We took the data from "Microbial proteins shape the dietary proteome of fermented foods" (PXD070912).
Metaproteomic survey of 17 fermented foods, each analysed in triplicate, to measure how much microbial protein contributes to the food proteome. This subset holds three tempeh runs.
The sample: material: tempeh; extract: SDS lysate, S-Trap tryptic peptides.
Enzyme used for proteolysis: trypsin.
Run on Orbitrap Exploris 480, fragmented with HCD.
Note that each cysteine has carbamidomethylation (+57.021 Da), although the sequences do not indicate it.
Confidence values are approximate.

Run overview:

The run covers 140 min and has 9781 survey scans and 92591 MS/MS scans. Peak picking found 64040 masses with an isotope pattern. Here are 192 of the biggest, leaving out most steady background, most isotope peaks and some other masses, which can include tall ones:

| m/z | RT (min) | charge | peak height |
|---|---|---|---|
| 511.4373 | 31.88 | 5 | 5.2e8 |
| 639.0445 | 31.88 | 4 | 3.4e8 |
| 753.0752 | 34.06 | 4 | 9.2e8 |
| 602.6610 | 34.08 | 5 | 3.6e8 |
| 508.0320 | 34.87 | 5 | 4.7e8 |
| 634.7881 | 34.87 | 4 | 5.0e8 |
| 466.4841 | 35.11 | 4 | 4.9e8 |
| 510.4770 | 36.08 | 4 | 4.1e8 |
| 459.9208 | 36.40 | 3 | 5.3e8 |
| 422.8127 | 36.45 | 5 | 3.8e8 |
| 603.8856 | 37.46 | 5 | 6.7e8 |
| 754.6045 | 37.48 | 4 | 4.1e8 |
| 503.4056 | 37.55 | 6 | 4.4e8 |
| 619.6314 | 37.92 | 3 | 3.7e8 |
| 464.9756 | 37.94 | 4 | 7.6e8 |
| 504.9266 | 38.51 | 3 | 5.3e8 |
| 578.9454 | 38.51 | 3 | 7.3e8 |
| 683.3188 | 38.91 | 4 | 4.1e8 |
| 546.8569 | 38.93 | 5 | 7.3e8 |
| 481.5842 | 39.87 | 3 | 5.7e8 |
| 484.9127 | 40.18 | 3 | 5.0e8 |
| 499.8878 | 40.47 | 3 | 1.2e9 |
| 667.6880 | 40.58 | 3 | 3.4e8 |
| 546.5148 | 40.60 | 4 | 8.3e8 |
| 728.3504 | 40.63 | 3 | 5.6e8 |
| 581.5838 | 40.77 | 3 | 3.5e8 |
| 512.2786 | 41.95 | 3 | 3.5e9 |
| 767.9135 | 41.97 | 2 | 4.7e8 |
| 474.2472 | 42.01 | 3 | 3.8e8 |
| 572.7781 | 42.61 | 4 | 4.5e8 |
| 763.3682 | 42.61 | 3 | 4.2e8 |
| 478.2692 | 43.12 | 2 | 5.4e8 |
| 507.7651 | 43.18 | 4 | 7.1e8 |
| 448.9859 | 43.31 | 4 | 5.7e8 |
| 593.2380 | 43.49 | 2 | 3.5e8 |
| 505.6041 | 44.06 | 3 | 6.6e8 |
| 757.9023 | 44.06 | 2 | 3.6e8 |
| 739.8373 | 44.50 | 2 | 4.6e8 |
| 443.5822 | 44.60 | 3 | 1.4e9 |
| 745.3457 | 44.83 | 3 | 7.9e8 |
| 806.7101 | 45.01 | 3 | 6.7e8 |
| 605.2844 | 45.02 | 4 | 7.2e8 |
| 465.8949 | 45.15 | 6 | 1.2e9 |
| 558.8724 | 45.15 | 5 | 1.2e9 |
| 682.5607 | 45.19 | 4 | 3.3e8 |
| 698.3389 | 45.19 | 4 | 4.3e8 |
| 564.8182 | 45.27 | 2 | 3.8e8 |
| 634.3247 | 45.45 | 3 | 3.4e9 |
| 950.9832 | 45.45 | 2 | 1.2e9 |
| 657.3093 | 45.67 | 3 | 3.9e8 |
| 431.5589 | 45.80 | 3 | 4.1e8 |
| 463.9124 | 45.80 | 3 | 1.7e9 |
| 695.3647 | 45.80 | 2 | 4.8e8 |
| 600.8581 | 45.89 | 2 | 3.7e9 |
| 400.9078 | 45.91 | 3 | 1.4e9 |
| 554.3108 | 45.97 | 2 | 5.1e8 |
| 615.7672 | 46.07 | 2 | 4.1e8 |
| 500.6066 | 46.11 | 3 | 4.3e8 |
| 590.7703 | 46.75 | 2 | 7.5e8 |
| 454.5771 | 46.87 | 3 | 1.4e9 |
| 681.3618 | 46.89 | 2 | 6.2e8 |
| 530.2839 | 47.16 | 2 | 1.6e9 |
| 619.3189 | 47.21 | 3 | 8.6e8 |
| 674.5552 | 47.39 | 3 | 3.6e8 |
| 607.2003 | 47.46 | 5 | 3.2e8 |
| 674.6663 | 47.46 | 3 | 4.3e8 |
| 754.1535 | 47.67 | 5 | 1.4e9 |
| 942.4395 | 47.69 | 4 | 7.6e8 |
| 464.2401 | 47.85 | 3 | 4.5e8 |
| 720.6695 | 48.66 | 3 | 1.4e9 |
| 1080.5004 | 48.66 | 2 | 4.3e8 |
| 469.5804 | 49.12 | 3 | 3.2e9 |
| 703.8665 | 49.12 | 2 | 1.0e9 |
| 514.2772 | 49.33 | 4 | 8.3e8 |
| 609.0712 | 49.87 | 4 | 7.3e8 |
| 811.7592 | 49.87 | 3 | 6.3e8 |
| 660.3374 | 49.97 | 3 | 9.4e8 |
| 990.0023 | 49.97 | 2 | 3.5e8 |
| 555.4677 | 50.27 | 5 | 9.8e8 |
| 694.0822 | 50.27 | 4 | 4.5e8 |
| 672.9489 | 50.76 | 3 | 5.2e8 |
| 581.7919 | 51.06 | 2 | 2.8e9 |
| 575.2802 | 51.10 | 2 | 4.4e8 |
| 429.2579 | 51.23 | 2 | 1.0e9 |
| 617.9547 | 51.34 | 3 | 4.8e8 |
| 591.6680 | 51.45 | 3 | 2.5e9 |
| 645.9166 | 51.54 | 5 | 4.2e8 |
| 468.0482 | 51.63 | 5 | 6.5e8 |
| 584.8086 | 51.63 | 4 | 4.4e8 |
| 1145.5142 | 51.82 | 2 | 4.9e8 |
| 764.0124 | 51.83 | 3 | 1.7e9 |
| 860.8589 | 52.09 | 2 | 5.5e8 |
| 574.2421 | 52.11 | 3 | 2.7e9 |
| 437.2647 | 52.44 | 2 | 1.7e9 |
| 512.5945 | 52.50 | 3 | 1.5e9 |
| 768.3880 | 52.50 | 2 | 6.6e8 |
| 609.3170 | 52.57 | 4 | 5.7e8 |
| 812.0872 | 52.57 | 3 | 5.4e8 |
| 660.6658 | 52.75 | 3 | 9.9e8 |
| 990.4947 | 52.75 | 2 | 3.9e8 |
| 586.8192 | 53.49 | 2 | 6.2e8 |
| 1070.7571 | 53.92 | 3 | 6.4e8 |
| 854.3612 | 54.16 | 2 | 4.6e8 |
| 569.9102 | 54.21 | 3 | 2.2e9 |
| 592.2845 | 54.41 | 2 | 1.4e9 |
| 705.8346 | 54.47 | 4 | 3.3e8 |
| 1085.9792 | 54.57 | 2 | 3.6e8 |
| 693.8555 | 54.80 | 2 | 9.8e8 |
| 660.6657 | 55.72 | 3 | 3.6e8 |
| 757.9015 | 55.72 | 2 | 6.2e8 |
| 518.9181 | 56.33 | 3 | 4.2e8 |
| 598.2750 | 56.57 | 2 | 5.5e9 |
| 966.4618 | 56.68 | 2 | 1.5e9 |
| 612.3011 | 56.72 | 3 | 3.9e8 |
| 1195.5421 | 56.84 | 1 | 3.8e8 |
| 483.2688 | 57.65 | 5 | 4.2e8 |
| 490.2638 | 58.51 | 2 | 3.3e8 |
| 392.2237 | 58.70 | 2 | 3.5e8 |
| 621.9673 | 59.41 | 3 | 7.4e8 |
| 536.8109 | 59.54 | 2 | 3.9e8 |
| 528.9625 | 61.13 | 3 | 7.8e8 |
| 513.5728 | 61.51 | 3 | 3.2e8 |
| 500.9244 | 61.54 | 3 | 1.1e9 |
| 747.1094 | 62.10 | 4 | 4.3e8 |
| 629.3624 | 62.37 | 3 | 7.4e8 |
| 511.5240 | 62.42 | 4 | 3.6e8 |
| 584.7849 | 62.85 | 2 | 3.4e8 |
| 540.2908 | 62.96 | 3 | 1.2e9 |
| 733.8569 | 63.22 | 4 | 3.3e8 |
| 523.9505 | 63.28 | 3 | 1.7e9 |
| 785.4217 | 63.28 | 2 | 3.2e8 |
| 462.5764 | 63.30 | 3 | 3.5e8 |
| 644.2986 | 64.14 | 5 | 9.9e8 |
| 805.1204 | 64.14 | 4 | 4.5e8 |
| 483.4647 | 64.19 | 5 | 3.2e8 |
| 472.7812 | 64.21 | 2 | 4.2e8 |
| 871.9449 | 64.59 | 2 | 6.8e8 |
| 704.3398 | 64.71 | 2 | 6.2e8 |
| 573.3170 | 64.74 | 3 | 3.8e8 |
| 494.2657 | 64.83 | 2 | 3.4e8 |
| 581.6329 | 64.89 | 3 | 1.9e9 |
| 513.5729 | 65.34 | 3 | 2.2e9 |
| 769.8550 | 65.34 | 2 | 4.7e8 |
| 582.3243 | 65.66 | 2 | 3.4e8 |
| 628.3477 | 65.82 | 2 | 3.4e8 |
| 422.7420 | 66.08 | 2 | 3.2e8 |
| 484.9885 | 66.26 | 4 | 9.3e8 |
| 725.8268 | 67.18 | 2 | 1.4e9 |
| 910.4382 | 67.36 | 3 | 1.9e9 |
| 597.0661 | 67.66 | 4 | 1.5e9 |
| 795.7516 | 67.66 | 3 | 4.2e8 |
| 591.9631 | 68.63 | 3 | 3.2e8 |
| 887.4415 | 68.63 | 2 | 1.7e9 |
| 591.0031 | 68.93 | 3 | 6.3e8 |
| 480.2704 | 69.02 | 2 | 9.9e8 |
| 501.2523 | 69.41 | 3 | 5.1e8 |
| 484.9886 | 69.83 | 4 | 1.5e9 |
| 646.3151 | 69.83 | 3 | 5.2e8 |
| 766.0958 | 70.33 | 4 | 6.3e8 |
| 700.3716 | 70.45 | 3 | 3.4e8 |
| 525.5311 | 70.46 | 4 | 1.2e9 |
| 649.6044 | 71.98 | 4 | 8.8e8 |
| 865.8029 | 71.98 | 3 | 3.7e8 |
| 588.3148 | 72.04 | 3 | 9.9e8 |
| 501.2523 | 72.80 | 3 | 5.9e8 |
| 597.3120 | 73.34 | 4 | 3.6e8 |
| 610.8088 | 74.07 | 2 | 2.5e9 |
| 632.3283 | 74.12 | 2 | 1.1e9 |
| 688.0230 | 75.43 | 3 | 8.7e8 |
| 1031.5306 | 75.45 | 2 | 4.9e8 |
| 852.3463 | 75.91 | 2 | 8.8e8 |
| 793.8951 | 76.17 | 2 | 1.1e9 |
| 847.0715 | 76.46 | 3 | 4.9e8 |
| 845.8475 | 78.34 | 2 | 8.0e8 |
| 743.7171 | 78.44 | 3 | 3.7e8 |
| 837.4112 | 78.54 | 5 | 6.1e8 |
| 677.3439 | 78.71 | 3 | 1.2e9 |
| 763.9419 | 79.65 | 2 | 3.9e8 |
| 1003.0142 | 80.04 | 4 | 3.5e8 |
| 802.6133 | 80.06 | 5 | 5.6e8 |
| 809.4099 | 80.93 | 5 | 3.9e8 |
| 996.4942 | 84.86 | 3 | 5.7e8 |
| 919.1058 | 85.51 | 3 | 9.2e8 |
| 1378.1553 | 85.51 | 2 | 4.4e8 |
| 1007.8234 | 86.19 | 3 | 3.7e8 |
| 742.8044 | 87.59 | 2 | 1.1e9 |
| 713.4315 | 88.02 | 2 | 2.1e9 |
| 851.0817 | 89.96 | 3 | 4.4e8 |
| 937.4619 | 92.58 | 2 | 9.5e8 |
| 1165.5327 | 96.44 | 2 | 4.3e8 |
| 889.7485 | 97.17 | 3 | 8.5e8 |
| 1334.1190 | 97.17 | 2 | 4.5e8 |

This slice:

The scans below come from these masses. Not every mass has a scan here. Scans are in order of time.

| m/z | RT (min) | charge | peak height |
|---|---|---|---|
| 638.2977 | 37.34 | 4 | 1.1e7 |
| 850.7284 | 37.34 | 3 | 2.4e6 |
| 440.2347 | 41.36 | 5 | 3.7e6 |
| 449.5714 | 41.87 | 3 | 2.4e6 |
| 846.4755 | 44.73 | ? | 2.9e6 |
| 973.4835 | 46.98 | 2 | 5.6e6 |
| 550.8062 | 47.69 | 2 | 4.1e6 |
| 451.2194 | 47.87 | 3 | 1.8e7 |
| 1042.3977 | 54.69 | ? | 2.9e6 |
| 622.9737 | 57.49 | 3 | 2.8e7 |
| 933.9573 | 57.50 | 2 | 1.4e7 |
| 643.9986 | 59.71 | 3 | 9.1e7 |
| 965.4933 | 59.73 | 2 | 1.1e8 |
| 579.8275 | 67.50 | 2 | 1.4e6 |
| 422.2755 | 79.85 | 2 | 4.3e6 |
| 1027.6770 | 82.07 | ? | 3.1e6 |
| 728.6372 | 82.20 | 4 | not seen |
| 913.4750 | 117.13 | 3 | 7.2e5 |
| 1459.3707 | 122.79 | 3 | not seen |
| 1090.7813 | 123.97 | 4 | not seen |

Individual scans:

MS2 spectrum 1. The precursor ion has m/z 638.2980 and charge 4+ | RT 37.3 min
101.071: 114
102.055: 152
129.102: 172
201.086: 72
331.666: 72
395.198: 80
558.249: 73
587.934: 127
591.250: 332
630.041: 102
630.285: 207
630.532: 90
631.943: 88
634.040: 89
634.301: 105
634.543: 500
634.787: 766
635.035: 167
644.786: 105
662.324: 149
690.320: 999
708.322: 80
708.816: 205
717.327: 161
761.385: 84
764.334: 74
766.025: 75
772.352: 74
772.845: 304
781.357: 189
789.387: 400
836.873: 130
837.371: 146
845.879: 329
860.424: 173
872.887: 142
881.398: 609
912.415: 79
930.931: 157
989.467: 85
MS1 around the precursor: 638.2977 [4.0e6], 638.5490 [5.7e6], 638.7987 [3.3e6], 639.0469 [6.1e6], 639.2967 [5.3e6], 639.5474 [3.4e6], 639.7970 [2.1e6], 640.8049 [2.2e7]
First choice: DRDFGVVAEQQQQHHQEDQQK
Chance of being right: 90%
Peak assignments:
101.071: 114 <immonium Q>
102.055: 152 <immonium E>
129.102: 172 <y1-H2O>
201.086: 72 <int(AE)>
331.666: 72 <?>
395.198: 80 <b7^2+>
558.249: 73 <?>
587.934: 127 <y14^3+>
591.250: 332 <b5>
630.041: 102 <?>
630.285: 207 <?>
630.532: 90 <?>
631.943: 88 <?>
634.040: 89 <precursor-NH3^4+>
634.301: 105 <?>
634.543: 500 <?>
634.787: 766 <?>
635.035: 167 <?>
644.786: 105 <y10-NH3^2+>
662.324: 149 <a6>
690.320: 999 <b6>
708.322: 80 <y11-H2O^2+>
708.816: 205 <y11-NH3^2+>
717.327: 161 <y11^2+>
761.385: 84 <?>
764.334: 74 <?>
766.025: 75 <?>
772.352: 74 <?>
772.845: 304 <y12-NH3^2+>
781.357: 189 <y12^2+>
789.387: 400 <b7>
836.873: 130 <y13-H2O^2+>
837.371: 146 <y13-NH3^2+>
845.879: 329 <y13^2+>
860.424: 173 <b8>
872.887: 142 <y14-NH3^2+>
881.398: 609 <y14^2+>
912.415: 79 <y7>
930.931: 157 <y15^2+>
989.467: 85 <b9>

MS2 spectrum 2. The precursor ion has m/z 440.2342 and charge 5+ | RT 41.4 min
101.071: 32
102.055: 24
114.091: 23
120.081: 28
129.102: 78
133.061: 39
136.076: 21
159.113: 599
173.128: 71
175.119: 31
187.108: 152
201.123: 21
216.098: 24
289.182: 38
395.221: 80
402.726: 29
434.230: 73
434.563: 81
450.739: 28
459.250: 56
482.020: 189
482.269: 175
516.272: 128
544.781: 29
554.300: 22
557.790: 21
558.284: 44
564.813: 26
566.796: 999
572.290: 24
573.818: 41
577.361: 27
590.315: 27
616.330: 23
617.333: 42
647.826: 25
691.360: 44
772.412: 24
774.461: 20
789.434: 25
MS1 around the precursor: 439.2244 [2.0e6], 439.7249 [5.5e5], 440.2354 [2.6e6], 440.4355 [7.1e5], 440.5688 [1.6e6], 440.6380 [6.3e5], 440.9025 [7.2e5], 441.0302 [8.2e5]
First choice: TVSHSHKTTLSDVLTDAKEK
Chance of being right: 90%
Peak assignments:
101.071: 32 <?>
102.055: 24 <immonium E>
114.091: 23 <?>
120.081: 28 <?>
129.102: 78 <y1-H2O>
133.061: 39 <?>
136.076: 21 <?>
159.113: 599 <?>
173.128: 71 <a2>
175.119: 31 <?>
187.108: 152 <?>
201.123: 21 <b2>
216.098: 24 <?>
289.182: 38 <?>
395.221: 80 <?>
402.726: 29 <y7^2+>
434.230: 73 <?>
434.563: 81 <?>
450.739: 28 <?>
459.250: 56 <?>
482.020: 189 <?>
482.269: 175 <?>
516.272: 128 <?>
544.781: 29 <y10-NH3^2+>
554.300: 22 <?>
557.790: 21 <?>
558.284: 44 <?>
564.813: 26 <?>
566.796: 999 <?>
572.290: 24 <?>
573.818: 41 <?>
577.361: 27 <?>
590.315: 27 <y5>
616.330: 23 <?>
617.333: 42 <?>
647.826: 25 <b12^2+>
691.360: 44 <y6>
772.412: 24 <?>
774.461: 20 <?>
789.434: 25 <?>

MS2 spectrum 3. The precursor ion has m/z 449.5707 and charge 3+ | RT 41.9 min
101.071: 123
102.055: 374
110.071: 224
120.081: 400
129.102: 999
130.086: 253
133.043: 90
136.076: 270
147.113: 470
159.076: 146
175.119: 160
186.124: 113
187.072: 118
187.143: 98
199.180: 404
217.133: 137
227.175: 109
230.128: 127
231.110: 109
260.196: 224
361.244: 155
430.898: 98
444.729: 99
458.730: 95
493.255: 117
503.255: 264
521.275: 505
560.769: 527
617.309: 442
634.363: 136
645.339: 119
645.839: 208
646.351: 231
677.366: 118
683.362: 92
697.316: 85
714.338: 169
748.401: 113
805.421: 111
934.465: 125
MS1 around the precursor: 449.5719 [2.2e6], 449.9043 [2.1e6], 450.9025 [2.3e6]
First choice: ILDAEQCKELK
Chance of being right: 99%
Peak assignments:
101.071: 123 <immonium Q>
102.055: 374 <immonium E>
110.071: 224 <?>
120.081: 400 <?>
129.102: 999 <y1-H2O>
130.086: 253 <y1-NH3>
133.043: 90 <immonium C(cam)>
136.076: 270 <?>
147.113: 470 <y1>
159.076: 146 <?>
175.119: 160 <?>
186.124: 113 <?>
187.072: 118 <?>
187.143: 98 <?>
199.180: 404 <a2>
217.133: 137 <?>
227.175: 109 <b2>
230.128: 127 <?>
231.110: 109 <?>
260.196: 224 <y2>
361.244: 155 <?>
430.898: 98 <?>
444.729: 99 <?>
458.730: 95 <y7-H2O^2+>
493.255: 117 <?>
503.255: 264 <y8^2+>
521.275: 505 <?>
560.769: 527 <y9^2+>
617.309: 442 <y10^2+>
634.363: 136 <?>
645.339: 119 <?>
645.839: 208 <?>
646.351: 231 <?>
677.366: 118 <y5>
683.362: 92 <?>
697.316: 85 <?>
714.338: 169 <?>
748.401: 113 <?>
805.421: 111 <y6>
934.465: 125 <y7>

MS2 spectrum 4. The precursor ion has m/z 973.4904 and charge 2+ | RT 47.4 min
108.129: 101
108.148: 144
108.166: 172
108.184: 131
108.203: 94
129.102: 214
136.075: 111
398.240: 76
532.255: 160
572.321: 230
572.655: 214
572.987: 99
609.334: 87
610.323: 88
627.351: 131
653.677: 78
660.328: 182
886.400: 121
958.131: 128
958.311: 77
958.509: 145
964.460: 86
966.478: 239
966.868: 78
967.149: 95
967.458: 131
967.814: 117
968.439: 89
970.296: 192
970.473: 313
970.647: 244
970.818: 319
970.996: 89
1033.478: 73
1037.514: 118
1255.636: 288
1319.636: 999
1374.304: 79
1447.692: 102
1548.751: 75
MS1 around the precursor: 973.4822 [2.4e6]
First choice: VLGQTQPGGAASVM(ox)QSAATR
Chance of being right: 90%
Peak assignments:
108.129: 101 <?>
108.148: 144 <?>
108.166: 172 <?>
108.184: 131 <?>
108.203: 94 <?>
129.102: 214 <?>
136.075: 111 <?>
398.240: 76 <b4>
532.255: 160 <?>
572.321: 230 <?>
572.655: 214 <?>
572.987: 99 <?>
609.334: 87 <b6-H2O>
610.323: 88 <b6-NH3>
627.351: 131 <b6>
653.677: 78 <?>
660.328: 182 <y14^2+>
886.400: 121 <?>
958.131: 128 <?>
958.311: 77 <?>
958.509: 145 <?>
964.460: 86 <?>
966.478: 239 <y9>
966.868: 78 <?>
967.149: 95 <?>
967.458: 131 <?>
967.814: 117 <?>
968.439: 89 <?>
970.296: 192 <?>
970.473: 313 <?>
970.647: 244 <?>
970.818: 319 <?>
970.996: 89 <?>
1033.478: 73 <?>
1037.514: 118 <y10>
1255.636: 288 <?>
1319.636: 999 <y14>
1374.304: 79 <?>
1447.692: 102 <y15>
1548.751: 75 <y16>

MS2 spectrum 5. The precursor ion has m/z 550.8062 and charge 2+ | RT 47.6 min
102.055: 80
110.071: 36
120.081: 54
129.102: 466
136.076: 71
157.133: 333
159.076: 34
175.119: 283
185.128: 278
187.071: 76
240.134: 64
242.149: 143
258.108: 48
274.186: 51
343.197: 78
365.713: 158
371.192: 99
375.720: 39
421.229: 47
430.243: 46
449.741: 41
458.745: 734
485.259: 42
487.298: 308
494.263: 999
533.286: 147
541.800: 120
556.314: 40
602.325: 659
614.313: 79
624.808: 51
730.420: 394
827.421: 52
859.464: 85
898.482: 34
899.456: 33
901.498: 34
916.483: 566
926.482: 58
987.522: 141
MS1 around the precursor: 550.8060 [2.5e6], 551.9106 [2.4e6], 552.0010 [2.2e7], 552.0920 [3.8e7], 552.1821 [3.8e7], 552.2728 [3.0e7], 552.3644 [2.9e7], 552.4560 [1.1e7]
First choice: LAGEKDNVVR
Chance of being right: 99%
Peak assignments:
102.055: 80 <immonium E>
110.071: 36 <?>
120.081: 54 <?>
129.102: 466 <?>
136.076: 71 <?>
157.133: 333 <a2>
159.076: 34 <int(GE-CO)>
175.119: 283 <y1>
185.128: 278 <b2>
187.071: 76 <int(GE)>
240.134: 64 <?>
242.149: 143 <b3>
258.108: 48 <int(AGE)>
274.186: 51 <y2>
343.197: 78 <a4>
365.713: 158 <y6^2+>
371.192: 99 <b4>
375.720: 39 <?>
421.229: 47 <y7-H2O^2+>
430.243: 46 <?>
449.741: 41 <y8-H2O^2+>
458.745: 734 <y8^2+>
485.259: 42 <y9-H2O^2+>
487.298: 308 <y4>
494.263: 999 <y9^2+>
533.286: 147 <?>
541.800: 120 <precursor-H2O^2+>
556.314: 40 <?>
602.325: 659 <y5>
614.313: 79 <b6>
624.808: 51 <?>
730.420: 394 <y6>
827.421: 52 <b8>
859.464: 85 <y7>
898.482: 34 <?>
899.456: 33 <y8-NH3>
901.498: 34 <?>
916.483: 566 <y8>
926.482: 58 <?>
987.522: 141 <y9>

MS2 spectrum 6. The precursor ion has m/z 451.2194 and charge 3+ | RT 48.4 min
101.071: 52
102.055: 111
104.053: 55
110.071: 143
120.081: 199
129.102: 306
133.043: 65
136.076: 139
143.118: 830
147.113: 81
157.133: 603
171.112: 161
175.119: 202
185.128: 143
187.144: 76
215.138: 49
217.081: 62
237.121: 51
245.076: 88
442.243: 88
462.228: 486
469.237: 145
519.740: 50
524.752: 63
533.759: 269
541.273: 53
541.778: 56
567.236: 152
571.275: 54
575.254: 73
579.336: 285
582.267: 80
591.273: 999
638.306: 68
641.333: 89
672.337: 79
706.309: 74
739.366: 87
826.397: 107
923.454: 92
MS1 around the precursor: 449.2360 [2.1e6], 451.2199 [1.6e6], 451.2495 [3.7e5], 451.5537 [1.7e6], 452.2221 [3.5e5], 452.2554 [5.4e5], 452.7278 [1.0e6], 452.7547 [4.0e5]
First choice: AIEDPSCPHGIR
Chance of being right: 99%
Peak assignments:
101.071: 52 <?>
102.055: 111 <immonium E>
104.053: 55 <?>
110.071: 143 <immonium H>
120.081: 199 <?>
129.102: 306 <?>
133.043: 65 <immonium C(cam)>
136.076: 139 <?>
143.118: 830 <?>
147.113: 81 <?>
157.133: 603 <a2>
171.112: 161 <?>
175.119: 202 <y1>
185.128: 143 <b2>
187.144: 76 <?>
215.138: 49 <?>
217.081: 62 <?>
237.121: 51 <?>
245.076: 88 <?>
442.243: 88 <?>
462.228: 486 <y8^2+>
469.237: 145 <?>
519.740: 50 <y9^2+>
524.752: 63 <?>
533.759: 269 <?>
541.273: 53 <?>
541.778: 56 <?>
567.236: 152 <?>
571.275: 54 <?>
575.254: 73 <y10-H2O^2+>
579.336: 285 <y5>
582.267: 80 <?>
591.273: 999 <?>
638.306: 68 <?>
641.333: 89 <?>
672.337: 79 <?>
706.309: 74 <?>
739.366: 87 <y6>
826.397: 107 <y7>
923.454: 92 <y8>

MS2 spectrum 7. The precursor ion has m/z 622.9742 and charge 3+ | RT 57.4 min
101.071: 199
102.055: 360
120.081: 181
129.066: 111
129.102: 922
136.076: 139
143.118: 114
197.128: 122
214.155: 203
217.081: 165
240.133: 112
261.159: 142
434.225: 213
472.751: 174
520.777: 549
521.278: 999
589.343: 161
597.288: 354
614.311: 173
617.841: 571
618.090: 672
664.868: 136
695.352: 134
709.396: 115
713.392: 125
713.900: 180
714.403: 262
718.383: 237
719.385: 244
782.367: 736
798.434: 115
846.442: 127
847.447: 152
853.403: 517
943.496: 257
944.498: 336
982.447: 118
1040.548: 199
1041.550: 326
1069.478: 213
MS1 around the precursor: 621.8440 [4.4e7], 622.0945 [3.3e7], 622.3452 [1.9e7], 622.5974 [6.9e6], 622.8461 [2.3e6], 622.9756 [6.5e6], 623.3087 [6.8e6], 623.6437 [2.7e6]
First choice: EKLQDIASEAGQYSAEK
Chance of being right: 90%
Peak assignments:
101.071: 199 <immonium Q>
102.055: 360 <a1>
120.081: 181 <?>
129.066: 111 <?>
129.102: 922 <y1-H2O>
136.076: 139 <immonium Y>
143.118: 114 <?>
197.128: 122 <?>
214.155: 203 <?>
217.081: 165 <?>
240.133: 112 <b2-H2O>
261.159: 142 <?>
434.225: 213 <y4>
472.751: 174 <?>
520.777: 549 <?>
521.278: 999 <?>
589.343: 161 <?>
597.288: 354 <y5>
614.311: 173 <b5>
617.841: 571 <?>
618.090: 672 <?>
664.868: 136 <?>
695.352: 134 <?>
709.396: 115 <?>
713.392: 125 <?>
713.900: 180 <?>
714.403: 262 <?>
718.383: 237 <?>
719.385: 244 <?>
782.367: 736 <y7>
798.434: 115 <b7>
846.442: 127 <?>
847.447: 152 <?>
853.403: 517 <y8>
943.496: 257 <?>
944.498: 336 <?>
982.447: 118 <y9>
1040.548: 199 <?>
1041.550: 326 <?>
1069.478: 213 <y10>

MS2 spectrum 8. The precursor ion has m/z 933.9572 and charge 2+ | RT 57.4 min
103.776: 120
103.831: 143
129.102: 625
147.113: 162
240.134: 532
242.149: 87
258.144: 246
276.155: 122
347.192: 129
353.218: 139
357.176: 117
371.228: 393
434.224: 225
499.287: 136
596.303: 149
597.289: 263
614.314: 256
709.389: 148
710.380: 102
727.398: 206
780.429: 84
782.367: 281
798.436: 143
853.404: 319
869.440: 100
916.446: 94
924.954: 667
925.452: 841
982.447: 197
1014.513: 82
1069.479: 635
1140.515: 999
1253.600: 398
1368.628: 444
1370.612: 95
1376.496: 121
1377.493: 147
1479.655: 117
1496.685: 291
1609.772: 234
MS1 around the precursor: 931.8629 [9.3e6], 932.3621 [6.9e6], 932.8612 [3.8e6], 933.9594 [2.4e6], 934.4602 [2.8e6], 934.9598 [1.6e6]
The same neutral mass as scan 7, in a different charge state and at about the same time. Shared peaks include that scan's b5, b7, y4, y5, y7, y8, y9 and y10.
First choice: EKLQDIASEAGQYSAEK
Chance of being right: 99%
Peak assignments:
103.776: 120 <?>
103.831: 143 <?>
129.102: 625 <y1-H2O>
147.113: 162 <y1>
240.134: 532 <b2-H2O>
242.149: 87 <int(LQ)>
258.144: 246 <b2>
276.155: 122 <y2>
347.192: 129 <y3>
353.218: 139 <b3-H2O>
357.176: 117 <int(LQD)>
371.228: 393 <b3>
434.224: 225 <y4>
499.287: 136 <b4>
596.303: 149 <b5-H2O>
597.289: 263 <y5>
614.314: 256 <b5>
709.389: 148 <b6-H2O>
710.380: 102 <?>
727.398: 206 <b6>
780.429: 84 <b7-H2O>
782.367: 281 <y7>
798.436: 143 <b7>
853.404: 319 <y8>
869.440: 100 <y16^2+>
916.446: 94 <?>
924.954: 667 <precursor-H2O^2+>
925.452: 841 <precursor-H2O^2+ M+1>
982.447: 197 <y9>
1014.513: 82 <b9>
1069.479: 635 <y10>
1140.515: 999 <y11>
1253.600: 398 <y12>
1368.628: 444 <y13>
1370.612: 95 <?>
1376.496: 121 <?>
1377.493: 147 <?>
1479.655: 117 <y14-NH3>
1496.685: 291 <y14>
1609.772: 234 <y15>

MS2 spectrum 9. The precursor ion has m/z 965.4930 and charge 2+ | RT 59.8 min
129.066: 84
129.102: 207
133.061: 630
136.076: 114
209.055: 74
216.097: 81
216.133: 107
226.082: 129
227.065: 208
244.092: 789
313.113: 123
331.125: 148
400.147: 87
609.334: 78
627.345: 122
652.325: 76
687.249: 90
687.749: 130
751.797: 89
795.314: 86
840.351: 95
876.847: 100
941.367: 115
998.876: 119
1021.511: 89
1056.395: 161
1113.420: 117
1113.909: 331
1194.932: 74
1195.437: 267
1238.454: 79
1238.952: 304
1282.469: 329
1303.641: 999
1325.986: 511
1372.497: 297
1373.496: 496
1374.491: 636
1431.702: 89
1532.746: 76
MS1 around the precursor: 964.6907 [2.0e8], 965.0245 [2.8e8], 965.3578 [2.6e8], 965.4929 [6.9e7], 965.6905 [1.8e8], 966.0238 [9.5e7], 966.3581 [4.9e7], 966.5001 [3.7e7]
Compared with scan 4, this peptide measures about 15.99 Da lighter. Recurring here: that scan's b6. Moved by the same mass, divided by the ion's charge: that scan's y10 to 1021.511, y14 to 1303.641, y14^2+ to 652.325, y15 to 1431.702, y16 to 1532.746.
First choice: VLGQTQPGGAASVMQSAATR
Chance of being right: 60%
Peak assignments:
129.066: 84 <?>
129.102: 207 <?>
133.061: 630 <?>
136.076: 114 <?>
209.055: 74 <?>
216.097: 81 <?>
216.133: 107 <?>
226.082: 129 <?>
227.065: 208 <?>
244.092: 789 <?>
313.113: 123 <?>
331.125: 148 <?>
400.147: 87 <?>
609.334: 78 <b6-H2O>
627.345: 122 <b6>
652.325: 76 <y14^2+>
687.249: 90 <?>
687.749: 130 <?>
751.797: 89 <?>
795.314: 86 <?>
840.351: 95 <?>
876.847: 100 <?>
941.367: 115 <?>
998.876: 119 <?>
1021.511: 89 <y10>
1056.395: 161 <?>
1113.420: 117 <?>
1113.909: 331 <?>
1194.932: 74 <?>
1195.437: 267 <?>
1238.454: 79 <?>
1238.952: 304 <?>
1282.469: 329 <?>
1303.641: 999 <y14>
1325.986: 511 <?>
1372.497: 297 <?>
1373.496: 496 <?>
1374.491: 636 <?>
1431.702: 89 <y15>
1532.746: 76 <y16>

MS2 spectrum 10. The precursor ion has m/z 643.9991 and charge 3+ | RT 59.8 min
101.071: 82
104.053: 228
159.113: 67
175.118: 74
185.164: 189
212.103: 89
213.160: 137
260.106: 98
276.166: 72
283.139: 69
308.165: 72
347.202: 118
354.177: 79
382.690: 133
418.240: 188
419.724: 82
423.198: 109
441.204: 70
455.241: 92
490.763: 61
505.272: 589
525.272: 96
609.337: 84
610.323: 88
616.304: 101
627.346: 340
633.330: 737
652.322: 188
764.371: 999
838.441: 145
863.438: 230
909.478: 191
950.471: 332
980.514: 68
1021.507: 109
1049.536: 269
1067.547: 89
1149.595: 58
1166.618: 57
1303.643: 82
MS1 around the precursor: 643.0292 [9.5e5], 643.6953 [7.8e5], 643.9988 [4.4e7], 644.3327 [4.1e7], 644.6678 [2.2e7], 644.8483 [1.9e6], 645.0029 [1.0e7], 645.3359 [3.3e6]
Against scan 4, this peptide measures about 15.99 Da lighter. The peaks in common include that scan's b6. Shifted by that mass, divided by the ion's charge: that scan's y9 to 950.471, y10 to 1021.507, y14 to 1303.643, y14^2+ to 652.322.
First choice: VLGQTQPGGAASVMQSAATR
Chance of being right: 99%
Peak assignments:
101.071: 82 <immonium Q>
104.053: 228 <immonium M>
159.113: 67 <?>
175.118: 74 <y1>
185.164: 189 <a2>
212.103: 89 <int(PGG)>
213.160: 137 <b2>
260.106: 98 <int(MQ)>
276.166: 72 <y2>
283.139: 69 <int(QPG)>
308.165: 72 <y6-H2O^2+>
347.202: 118 <y3>
354.177: 79 <int(PGGAA)>
382.690: 133 <y7^2+>
418.240: 188 <y4>
419.724: 82 <?>
423.198: 109 <?>
441.204: 70 <?>
455.241: 92 <?>
490.763: 61 <?>
505.272: 589 <y5>
525.272: 96 <?>
609.337: 84 <b6-H2O>
610.323: 88 <b6-NH3>
616.304: 101 <y6-NH3>
627.346: 340 <b6>
633.330: 737 <y6>
652.322: 188 <y14^2+>
764.371: 999 <y7>
838.441: 145 <b9>
863.438: 230 <y8>
909.478: 191 <b10>
950.471: 332 <y9>
980.514: 68 <b11>
1021.507: 109 <y10>
1049.536: 269 <b12-H2O>
1067.547: 89 <b12>
1149.595: 58 <b13-NH3>
1166.618: 57 <b13>
1303.643: 82 <y14>

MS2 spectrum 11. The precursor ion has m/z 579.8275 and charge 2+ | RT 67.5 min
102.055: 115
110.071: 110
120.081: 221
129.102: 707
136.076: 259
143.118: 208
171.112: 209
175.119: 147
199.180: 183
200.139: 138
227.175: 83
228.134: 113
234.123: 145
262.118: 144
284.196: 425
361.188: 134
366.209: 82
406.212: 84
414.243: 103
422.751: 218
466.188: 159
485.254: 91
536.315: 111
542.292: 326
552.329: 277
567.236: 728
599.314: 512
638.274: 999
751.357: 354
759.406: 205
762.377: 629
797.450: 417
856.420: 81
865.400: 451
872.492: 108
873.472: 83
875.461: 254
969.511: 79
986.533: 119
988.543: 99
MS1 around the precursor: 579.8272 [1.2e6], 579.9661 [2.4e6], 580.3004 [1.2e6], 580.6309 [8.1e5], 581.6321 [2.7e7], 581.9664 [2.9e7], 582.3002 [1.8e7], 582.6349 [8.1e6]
First choice: GILLYGPPGSGK
Chance of being right: 90%
Peak assignments:
102.055: 115 <?>
110.071: 110 <?>
120.081: 221 <?>
129.102: 707 <y1-H2O>
136.076: 259 <immonium Y>
143.118: 208 <a2>
171.112: 209 <b2>
175.119: 147 <?>
199.180: 183 <?>
200.139: 138 <?>
227.175: 83 <?>
228.134: 113 <?>
234.123: 145 <?>
262.118: 144 <?>
284.196: 425 <b3>
361.188: 134 <?>
366.209: 82 <?>
406.212: 84 <?>
414.243: 103 <?>
422.751: 218 <?>
466.188: 159 <?>
485.254: 91 <?>
536.315: 111 <?>
542.292: 326 <y6>
552.329: 277 <?>
567.236: 728 <?>
599.314: 512 <y7>
638.274: 999 <?>
751.357: 354 <?>
759.406: 205 <?>
762.377: 629 <y8>
797.450: 417 <?>
856.420: 81 <?>
865.400: 451 <?>
872.492: 108 <?>
873.472: 83 <?>
875.461: 254 <y9>
969.511: 79 <?>
986.533: 119 <?>
988.543: 99 <y10>
Likely also present: KMEKELINLATMCR/3 at m/z 579.63, with 175.119 is y1, 466.188 is y3, 567.236 is y4, 638.274 is y5, 751.357 is y6, 759.406 is b6, 865.400 is y7, 872.492 is b7, 986.533 is b8

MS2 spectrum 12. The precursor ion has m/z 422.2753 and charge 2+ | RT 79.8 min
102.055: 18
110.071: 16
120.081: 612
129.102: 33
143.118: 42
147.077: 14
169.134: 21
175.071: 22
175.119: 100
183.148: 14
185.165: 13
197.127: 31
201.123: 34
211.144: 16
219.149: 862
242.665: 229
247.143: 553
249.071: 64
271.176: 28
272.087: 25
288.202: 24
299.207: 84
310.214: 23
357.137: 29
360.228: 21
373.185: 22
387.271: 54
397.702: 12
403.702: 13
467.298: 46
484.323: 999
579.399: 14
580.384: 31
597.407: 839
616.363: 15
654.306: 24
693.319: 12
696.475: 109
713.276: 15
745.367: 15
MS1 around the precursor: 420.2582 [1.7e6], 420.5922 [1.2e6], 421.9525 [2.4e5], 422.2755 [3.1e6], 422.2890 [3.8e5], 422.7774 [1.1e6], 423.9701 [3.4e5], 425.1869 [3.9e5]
First choice: FVLPVIR
Chance of being right: 99%
Peak assignments:
102.055: 18 <?>
110.071: 16 <?>
120.081: 612 <immonium F>
129.102: 33 <?>
143.118: 42 <?>
147.077: 14 <?>
169.134: 21 <int(PV-CO)>
175.071: 22 <?>
175.119: 100 <y1>
183.148: 14 <int(LP-CO)>
185.165: 13 <?>
197.127: 31 <int(PV)>
201.123: 34 <?>
211.144: 16 <int(LP)>
219.149: 862 <a2>
242.665: 229 <y4^2+>
247.143: 553 <b2>
249.071: 64 <?>
271.176: 28 <y2-NH3>
272.087: 25 <?>
288.202: 24 <y2>
299.207: 84 <y5^2+>
310.214: 23 <int(VLP)>
357.137: 29 <?>
360.228: 21 <b3>
373.185: 22 <?>
387.271: 54 <y3>
397.702: 12 <?>
403.702: 13 <?>
467.298: 46 <y4-NH3>
484.323: 999 <y4>
579.399: 14 <?>
580.384: 31 <y5-NH3>
597.407: 839 <y5>
616.363: 15 <?>
654.306: 24 <?>
693.319: 12 <?>
696.475: 109 <y6>
713.276: 15 <?>
745.367: 15 <?>

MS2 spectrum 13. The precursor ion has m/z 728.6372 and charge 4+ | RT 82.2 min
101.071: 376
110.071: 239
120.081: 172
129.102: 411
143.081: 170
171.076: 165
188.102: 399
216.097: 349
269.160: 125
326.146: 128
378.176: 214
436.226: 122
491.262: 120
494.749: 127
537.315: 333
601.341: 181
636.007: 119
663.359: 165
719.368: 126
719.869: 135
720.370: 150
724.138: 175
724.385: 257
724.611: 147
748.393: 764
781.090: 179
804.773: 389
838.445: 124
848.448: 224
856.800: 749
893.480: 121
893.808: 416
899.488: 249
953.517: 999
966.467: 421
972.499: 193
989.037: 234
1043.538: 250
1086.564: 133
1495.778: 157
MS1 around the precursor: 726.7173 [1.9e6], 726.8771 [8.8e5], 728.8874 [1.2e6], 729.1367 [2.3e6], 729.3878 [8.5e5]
First choice: NTQGVAGLGHAPISLPNQLASHFGLQRQ
Chance of being right: 90%
Peak assignments:
101.071: 376 <immonium Q>
110.071: 239 <immonium H>
120.081: 172 <immonium F>
129.102: 411 <?>
143.081: 170 <?>
171.076: 165 <?>
188.102: 399 <a2>
216.097: 349 <b2>
269.160: 125 <?>
326.146: 128 <b3-H2O>
378.176: 214 <?>
436.226: 122 <?>
491.262: 120 <?>
494.749: 127 <b11-H2O^2+>
537.315: 333 <?>
601.341: 181 <y5>
636.007: 119 <y17^3+>
663.359: 165 <?>
719.368: 126 <?>
719.869: 135 <?>
720.370: 150 <?>
724.138: 175 <precursor-H2O^4+>
724.385: 257 <y20^3+>
724.611: 147 <?>
748.393: 764 <y13^2+>
781.090: 179 <y22^3+>
804.773: 389 <y23^3+>
838.445: 124 <?>
848.448: 224 <y15^2+>
856.800: 749 <y25^3+>
893.480: 121 <?>
893.808: 416 <?>
899.488: 249 <y26^3+>
953.517: 999 <y17^2+>
966.467: 421 <?>
972.499: 193 <y8>
989.037: 234 <y18^2+>
1043.538: 250 <y9>
1086.564: 133 <?>
1495.778: 157 <y13>

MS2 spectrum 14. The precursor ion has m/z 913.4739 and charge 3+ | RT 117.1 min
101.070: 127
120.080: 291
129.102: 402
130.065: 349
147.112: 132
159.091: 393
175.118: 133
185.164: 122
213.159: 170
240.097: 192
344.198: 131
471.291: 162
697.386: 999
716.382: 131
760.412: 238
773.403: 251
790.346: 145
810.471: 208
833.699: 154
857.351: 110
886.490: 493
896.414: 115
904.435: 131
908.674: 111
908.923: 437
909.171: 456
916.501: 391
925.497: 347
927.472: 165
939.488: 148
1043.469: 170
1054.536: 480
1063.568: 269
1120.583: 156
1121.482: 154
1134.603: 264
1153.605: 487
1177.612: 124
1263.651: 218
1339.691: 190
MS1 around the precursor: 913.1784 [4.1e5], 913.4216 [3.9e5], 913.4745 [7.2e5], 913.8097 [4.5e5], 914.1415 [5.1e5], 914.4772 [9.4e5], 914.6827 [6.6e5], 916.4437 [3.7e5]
First choice: VIMLCVGIPTEWSVVEDLPEGPAVK
Chance of being right: 99%
Peak assignments:
101.070: 127 <?>
120.080: 291 <?>
129.102: 402 <y1-H2O>
130.065: 349 <?>
147.112: 132 <y1>
159.091: 393 <immonium W>
175.118: 133 <?>
185.164: 122 <a2>
213.159: 170 <b2>
240.097: 192 <?>
344.198: 131 <b3>
471.291: 162 <y5>
697.386: 999 <y7>
716.382: 131 <b6>
760.412: 238 <?>
773.403: 251 <b7>
790.346: 145 <?>
810.471: 208 <y8>
833.699: 154 <?>
857.351: 110 <?>
886.490: 493 <b8>
896.414: 115 <?>
904.435: 131 <?>
908.674: 111 <?>
908.923: 437 <?>
909.171: 456 <?>
916.501: 391 <?>
925.497: 347 <y9>
927.472: 165 <?>
939.488: 148 <?>
1043.469: 170 <?>
1054.536: 480 <y10>
1063.568: 269 <?>
1120.583: 156 <?>
1121.482: 154 <?>
1134.603: 264 <?>
1153.605: 487 <y11>
1177.612: 124 <?>
1263.651: 218 <?>
1339.691: 190 <y13>

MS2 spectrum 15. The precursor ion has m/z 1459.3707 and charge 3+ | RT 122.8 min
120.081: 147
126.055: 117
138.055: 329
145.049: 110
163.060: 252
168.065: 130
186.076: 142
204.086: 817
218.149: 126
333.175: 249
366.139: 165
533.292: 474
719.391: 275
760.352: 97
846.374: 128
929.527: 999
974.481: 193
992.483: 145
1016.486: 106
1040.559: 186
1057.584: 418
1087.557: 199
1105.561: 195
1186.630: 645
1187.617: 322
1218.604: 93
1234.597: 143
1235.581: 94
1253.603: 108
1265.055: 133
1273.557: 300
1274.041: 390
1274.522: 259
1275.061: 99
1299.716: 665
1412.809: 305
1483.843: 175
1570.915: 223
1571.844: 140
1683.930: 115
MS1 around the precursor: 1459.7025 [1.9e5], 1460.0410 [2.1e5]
First choice: VTIDGYETLIM(ox)SDESTESETEQAFLSAILEQPISVSIDAK
Chance of being right: 90%
Peak assignments:
120.081: 147 <immonium F>
126.055: 117 <?>
138.055: 329 <?>
145.049: 110 <?>
163.060: 252 <?>
168.065: 130 <?>
186.076: 142 <?>
204.086: 817 <?>
218.149: 126 <y2>
333.175: 249 <y3>
366.139: 165 <?>
533.292: 474 <y5>
719.391: 275 <y7>
760.352: 97 <b7-H2O>
846.374: 128 <?>
929.527: 999 <y9>
974.481: 193 <b9-H2O>
992.483: 145 <b9>
1016.486: 106 <?>
1040.559: 186 <y10-NH3>
1057.584: 418 <y10>
1087.557: 199 <b10-H2O>
1105.561: 195 <b10>
1186.630: 645 <y11>
1187.617: 322 <?>
1218.604: 93 <?>
1234.597: 143 <b11-H2O>
1235.581: 94 <?>
1253.603: 108 <?>
1265.055: 133 <?>
1273.557: 300 <?>
1274.041: 390 <?>
1274.522: 259 <?>
1275.061: 99 <?>
1299.716: 665 <y12>
1412.809: 305 <y13>
1483.843: 175 <y14>
1570.915: 223 <?>
1571.844: 140 <?>
1683.930: 115 <y16>

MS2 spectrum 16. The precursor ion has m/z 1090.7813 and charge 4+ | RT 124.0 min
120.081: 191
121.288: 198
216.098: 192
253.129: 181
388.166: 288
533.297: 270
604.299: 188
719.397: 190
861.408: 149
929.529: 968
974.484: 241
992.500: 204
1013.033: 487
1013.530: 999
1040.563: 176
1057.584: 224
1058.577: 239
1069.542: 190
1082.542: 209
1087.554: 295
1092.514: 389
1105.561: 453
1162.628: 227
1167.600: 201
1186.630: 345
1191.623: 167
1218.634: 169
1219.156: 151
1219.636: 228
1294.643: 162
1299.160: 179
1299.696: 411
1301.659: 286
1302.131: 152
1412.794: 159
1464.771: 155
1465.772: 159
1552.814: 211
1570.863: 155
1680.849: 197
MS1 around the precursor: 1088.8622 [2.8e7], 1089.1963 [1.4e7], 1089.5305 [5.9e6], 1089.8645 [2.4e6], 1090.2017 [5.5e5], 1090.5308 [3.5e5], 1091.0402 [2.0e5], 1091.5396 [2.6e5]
Relative to scan 15, this peptide measures about 15.99 Da lighter. Shared peaks include scan 15's b10, y5, y7, y9, y10, y11, y12 and y13.
First choice: VTIDGYETLIMSDESTESETEQAFLSAILEQPISVSIDAK
Chance of being right: 90%
Peak assignments:
120.081: 191 <immonium F>
121.288: 198 <?>
216.098: 192 <?>
253.129: 181 <?>
388.166: 288 <?>
533.297: 270 <y5>
604.299: 188 <?>
719.397: 190 <y7>
861.408: 149 <b8-H2O>
929.529: 968 <y9>
974.484: 241 <b9-H2O>
992.500: 204 <b9>
1013.033: 487 <?>
1013.530: 999 <?>
1040.563: 176 <y10-NH3>
1057.584: 224 <y10>
1058.577: 239 <?>
1069.542: 190 <?>
1082.542: 209 <?>
1087.554: 295 <b10-H2O>
1092.514: 389 <?>
1105.561: 453 <b10>
1162.628: 227 <?>
1167.600: 201 <?>
1186.630: 345 <y11>
1191.623: 167 <?>
1218.634: 169 <?>
1219.156: 151 <?>
1219.636: 228 <?>
1294.643: 162 <y24-NH3^2+>
1299.160: 179 <?>
1299.696: 411 <y12>
1301.659: 286 <?>
1302.131: 152 <?>
1412.794: 159 <y13>
1464.771: 155 <?>
1465.772: 159 <?>
1552.814: 211 <?>
1570.863: 155 <y15>
1680.849: 197 <?>

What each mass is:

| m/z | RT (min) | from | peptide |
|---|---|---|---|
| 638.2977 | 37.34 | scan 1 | DRDFGVVAEQQQQHHQEDQQK |
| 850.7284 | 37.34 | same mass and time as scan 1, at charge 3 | DRDFGVVAEQQQQHHQEDQQK |
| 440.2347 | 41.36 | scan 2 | TVSHSHKTTLSDVLTDAKEK |
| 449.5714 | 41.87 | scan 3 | ILDAEQCKELK |
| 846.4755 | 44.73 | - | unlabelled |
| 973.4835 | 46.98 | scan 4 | VLGQTQPGGAASVM(ox)QSAATR |
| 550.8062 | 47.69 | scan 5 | LAGEKDNVVR |
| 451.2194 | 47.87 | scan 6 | AIEDPSCPHGIR |
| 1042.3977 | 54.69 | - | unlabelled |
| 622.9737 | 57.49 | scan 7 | EKLQDIASEAGQYSAEK |
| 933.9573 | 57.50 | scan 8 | EKLQDIASEAGQYSAEK |
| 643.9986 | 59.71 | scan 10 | VLGQTQPGGAASVMQSAATR |
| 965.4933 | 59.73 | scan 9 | VLGQTQPGGAASVMQSAATR (uncertain) |
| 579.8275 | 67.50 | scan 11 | GILLYGPPGSGK |
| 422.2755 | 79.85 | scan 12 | FVLPVIR |
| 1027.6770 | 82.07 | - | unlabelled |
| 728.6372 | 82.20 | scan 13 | NTQGVAGLGHAPISLPNQLASHFGLQRQ |
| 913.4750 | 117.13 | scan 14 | VIMLCVGIPTEWSVVEDLPEGPAVK |
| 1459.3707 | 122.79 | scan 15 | VTIDGYETLIM(ox)SDESTESETEQAFLSAILEQPISVSIDAK |
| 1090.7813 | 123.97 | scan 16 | VTIDGYETLIMSDESTESETEQAFLSAILEQPISVSIDAK |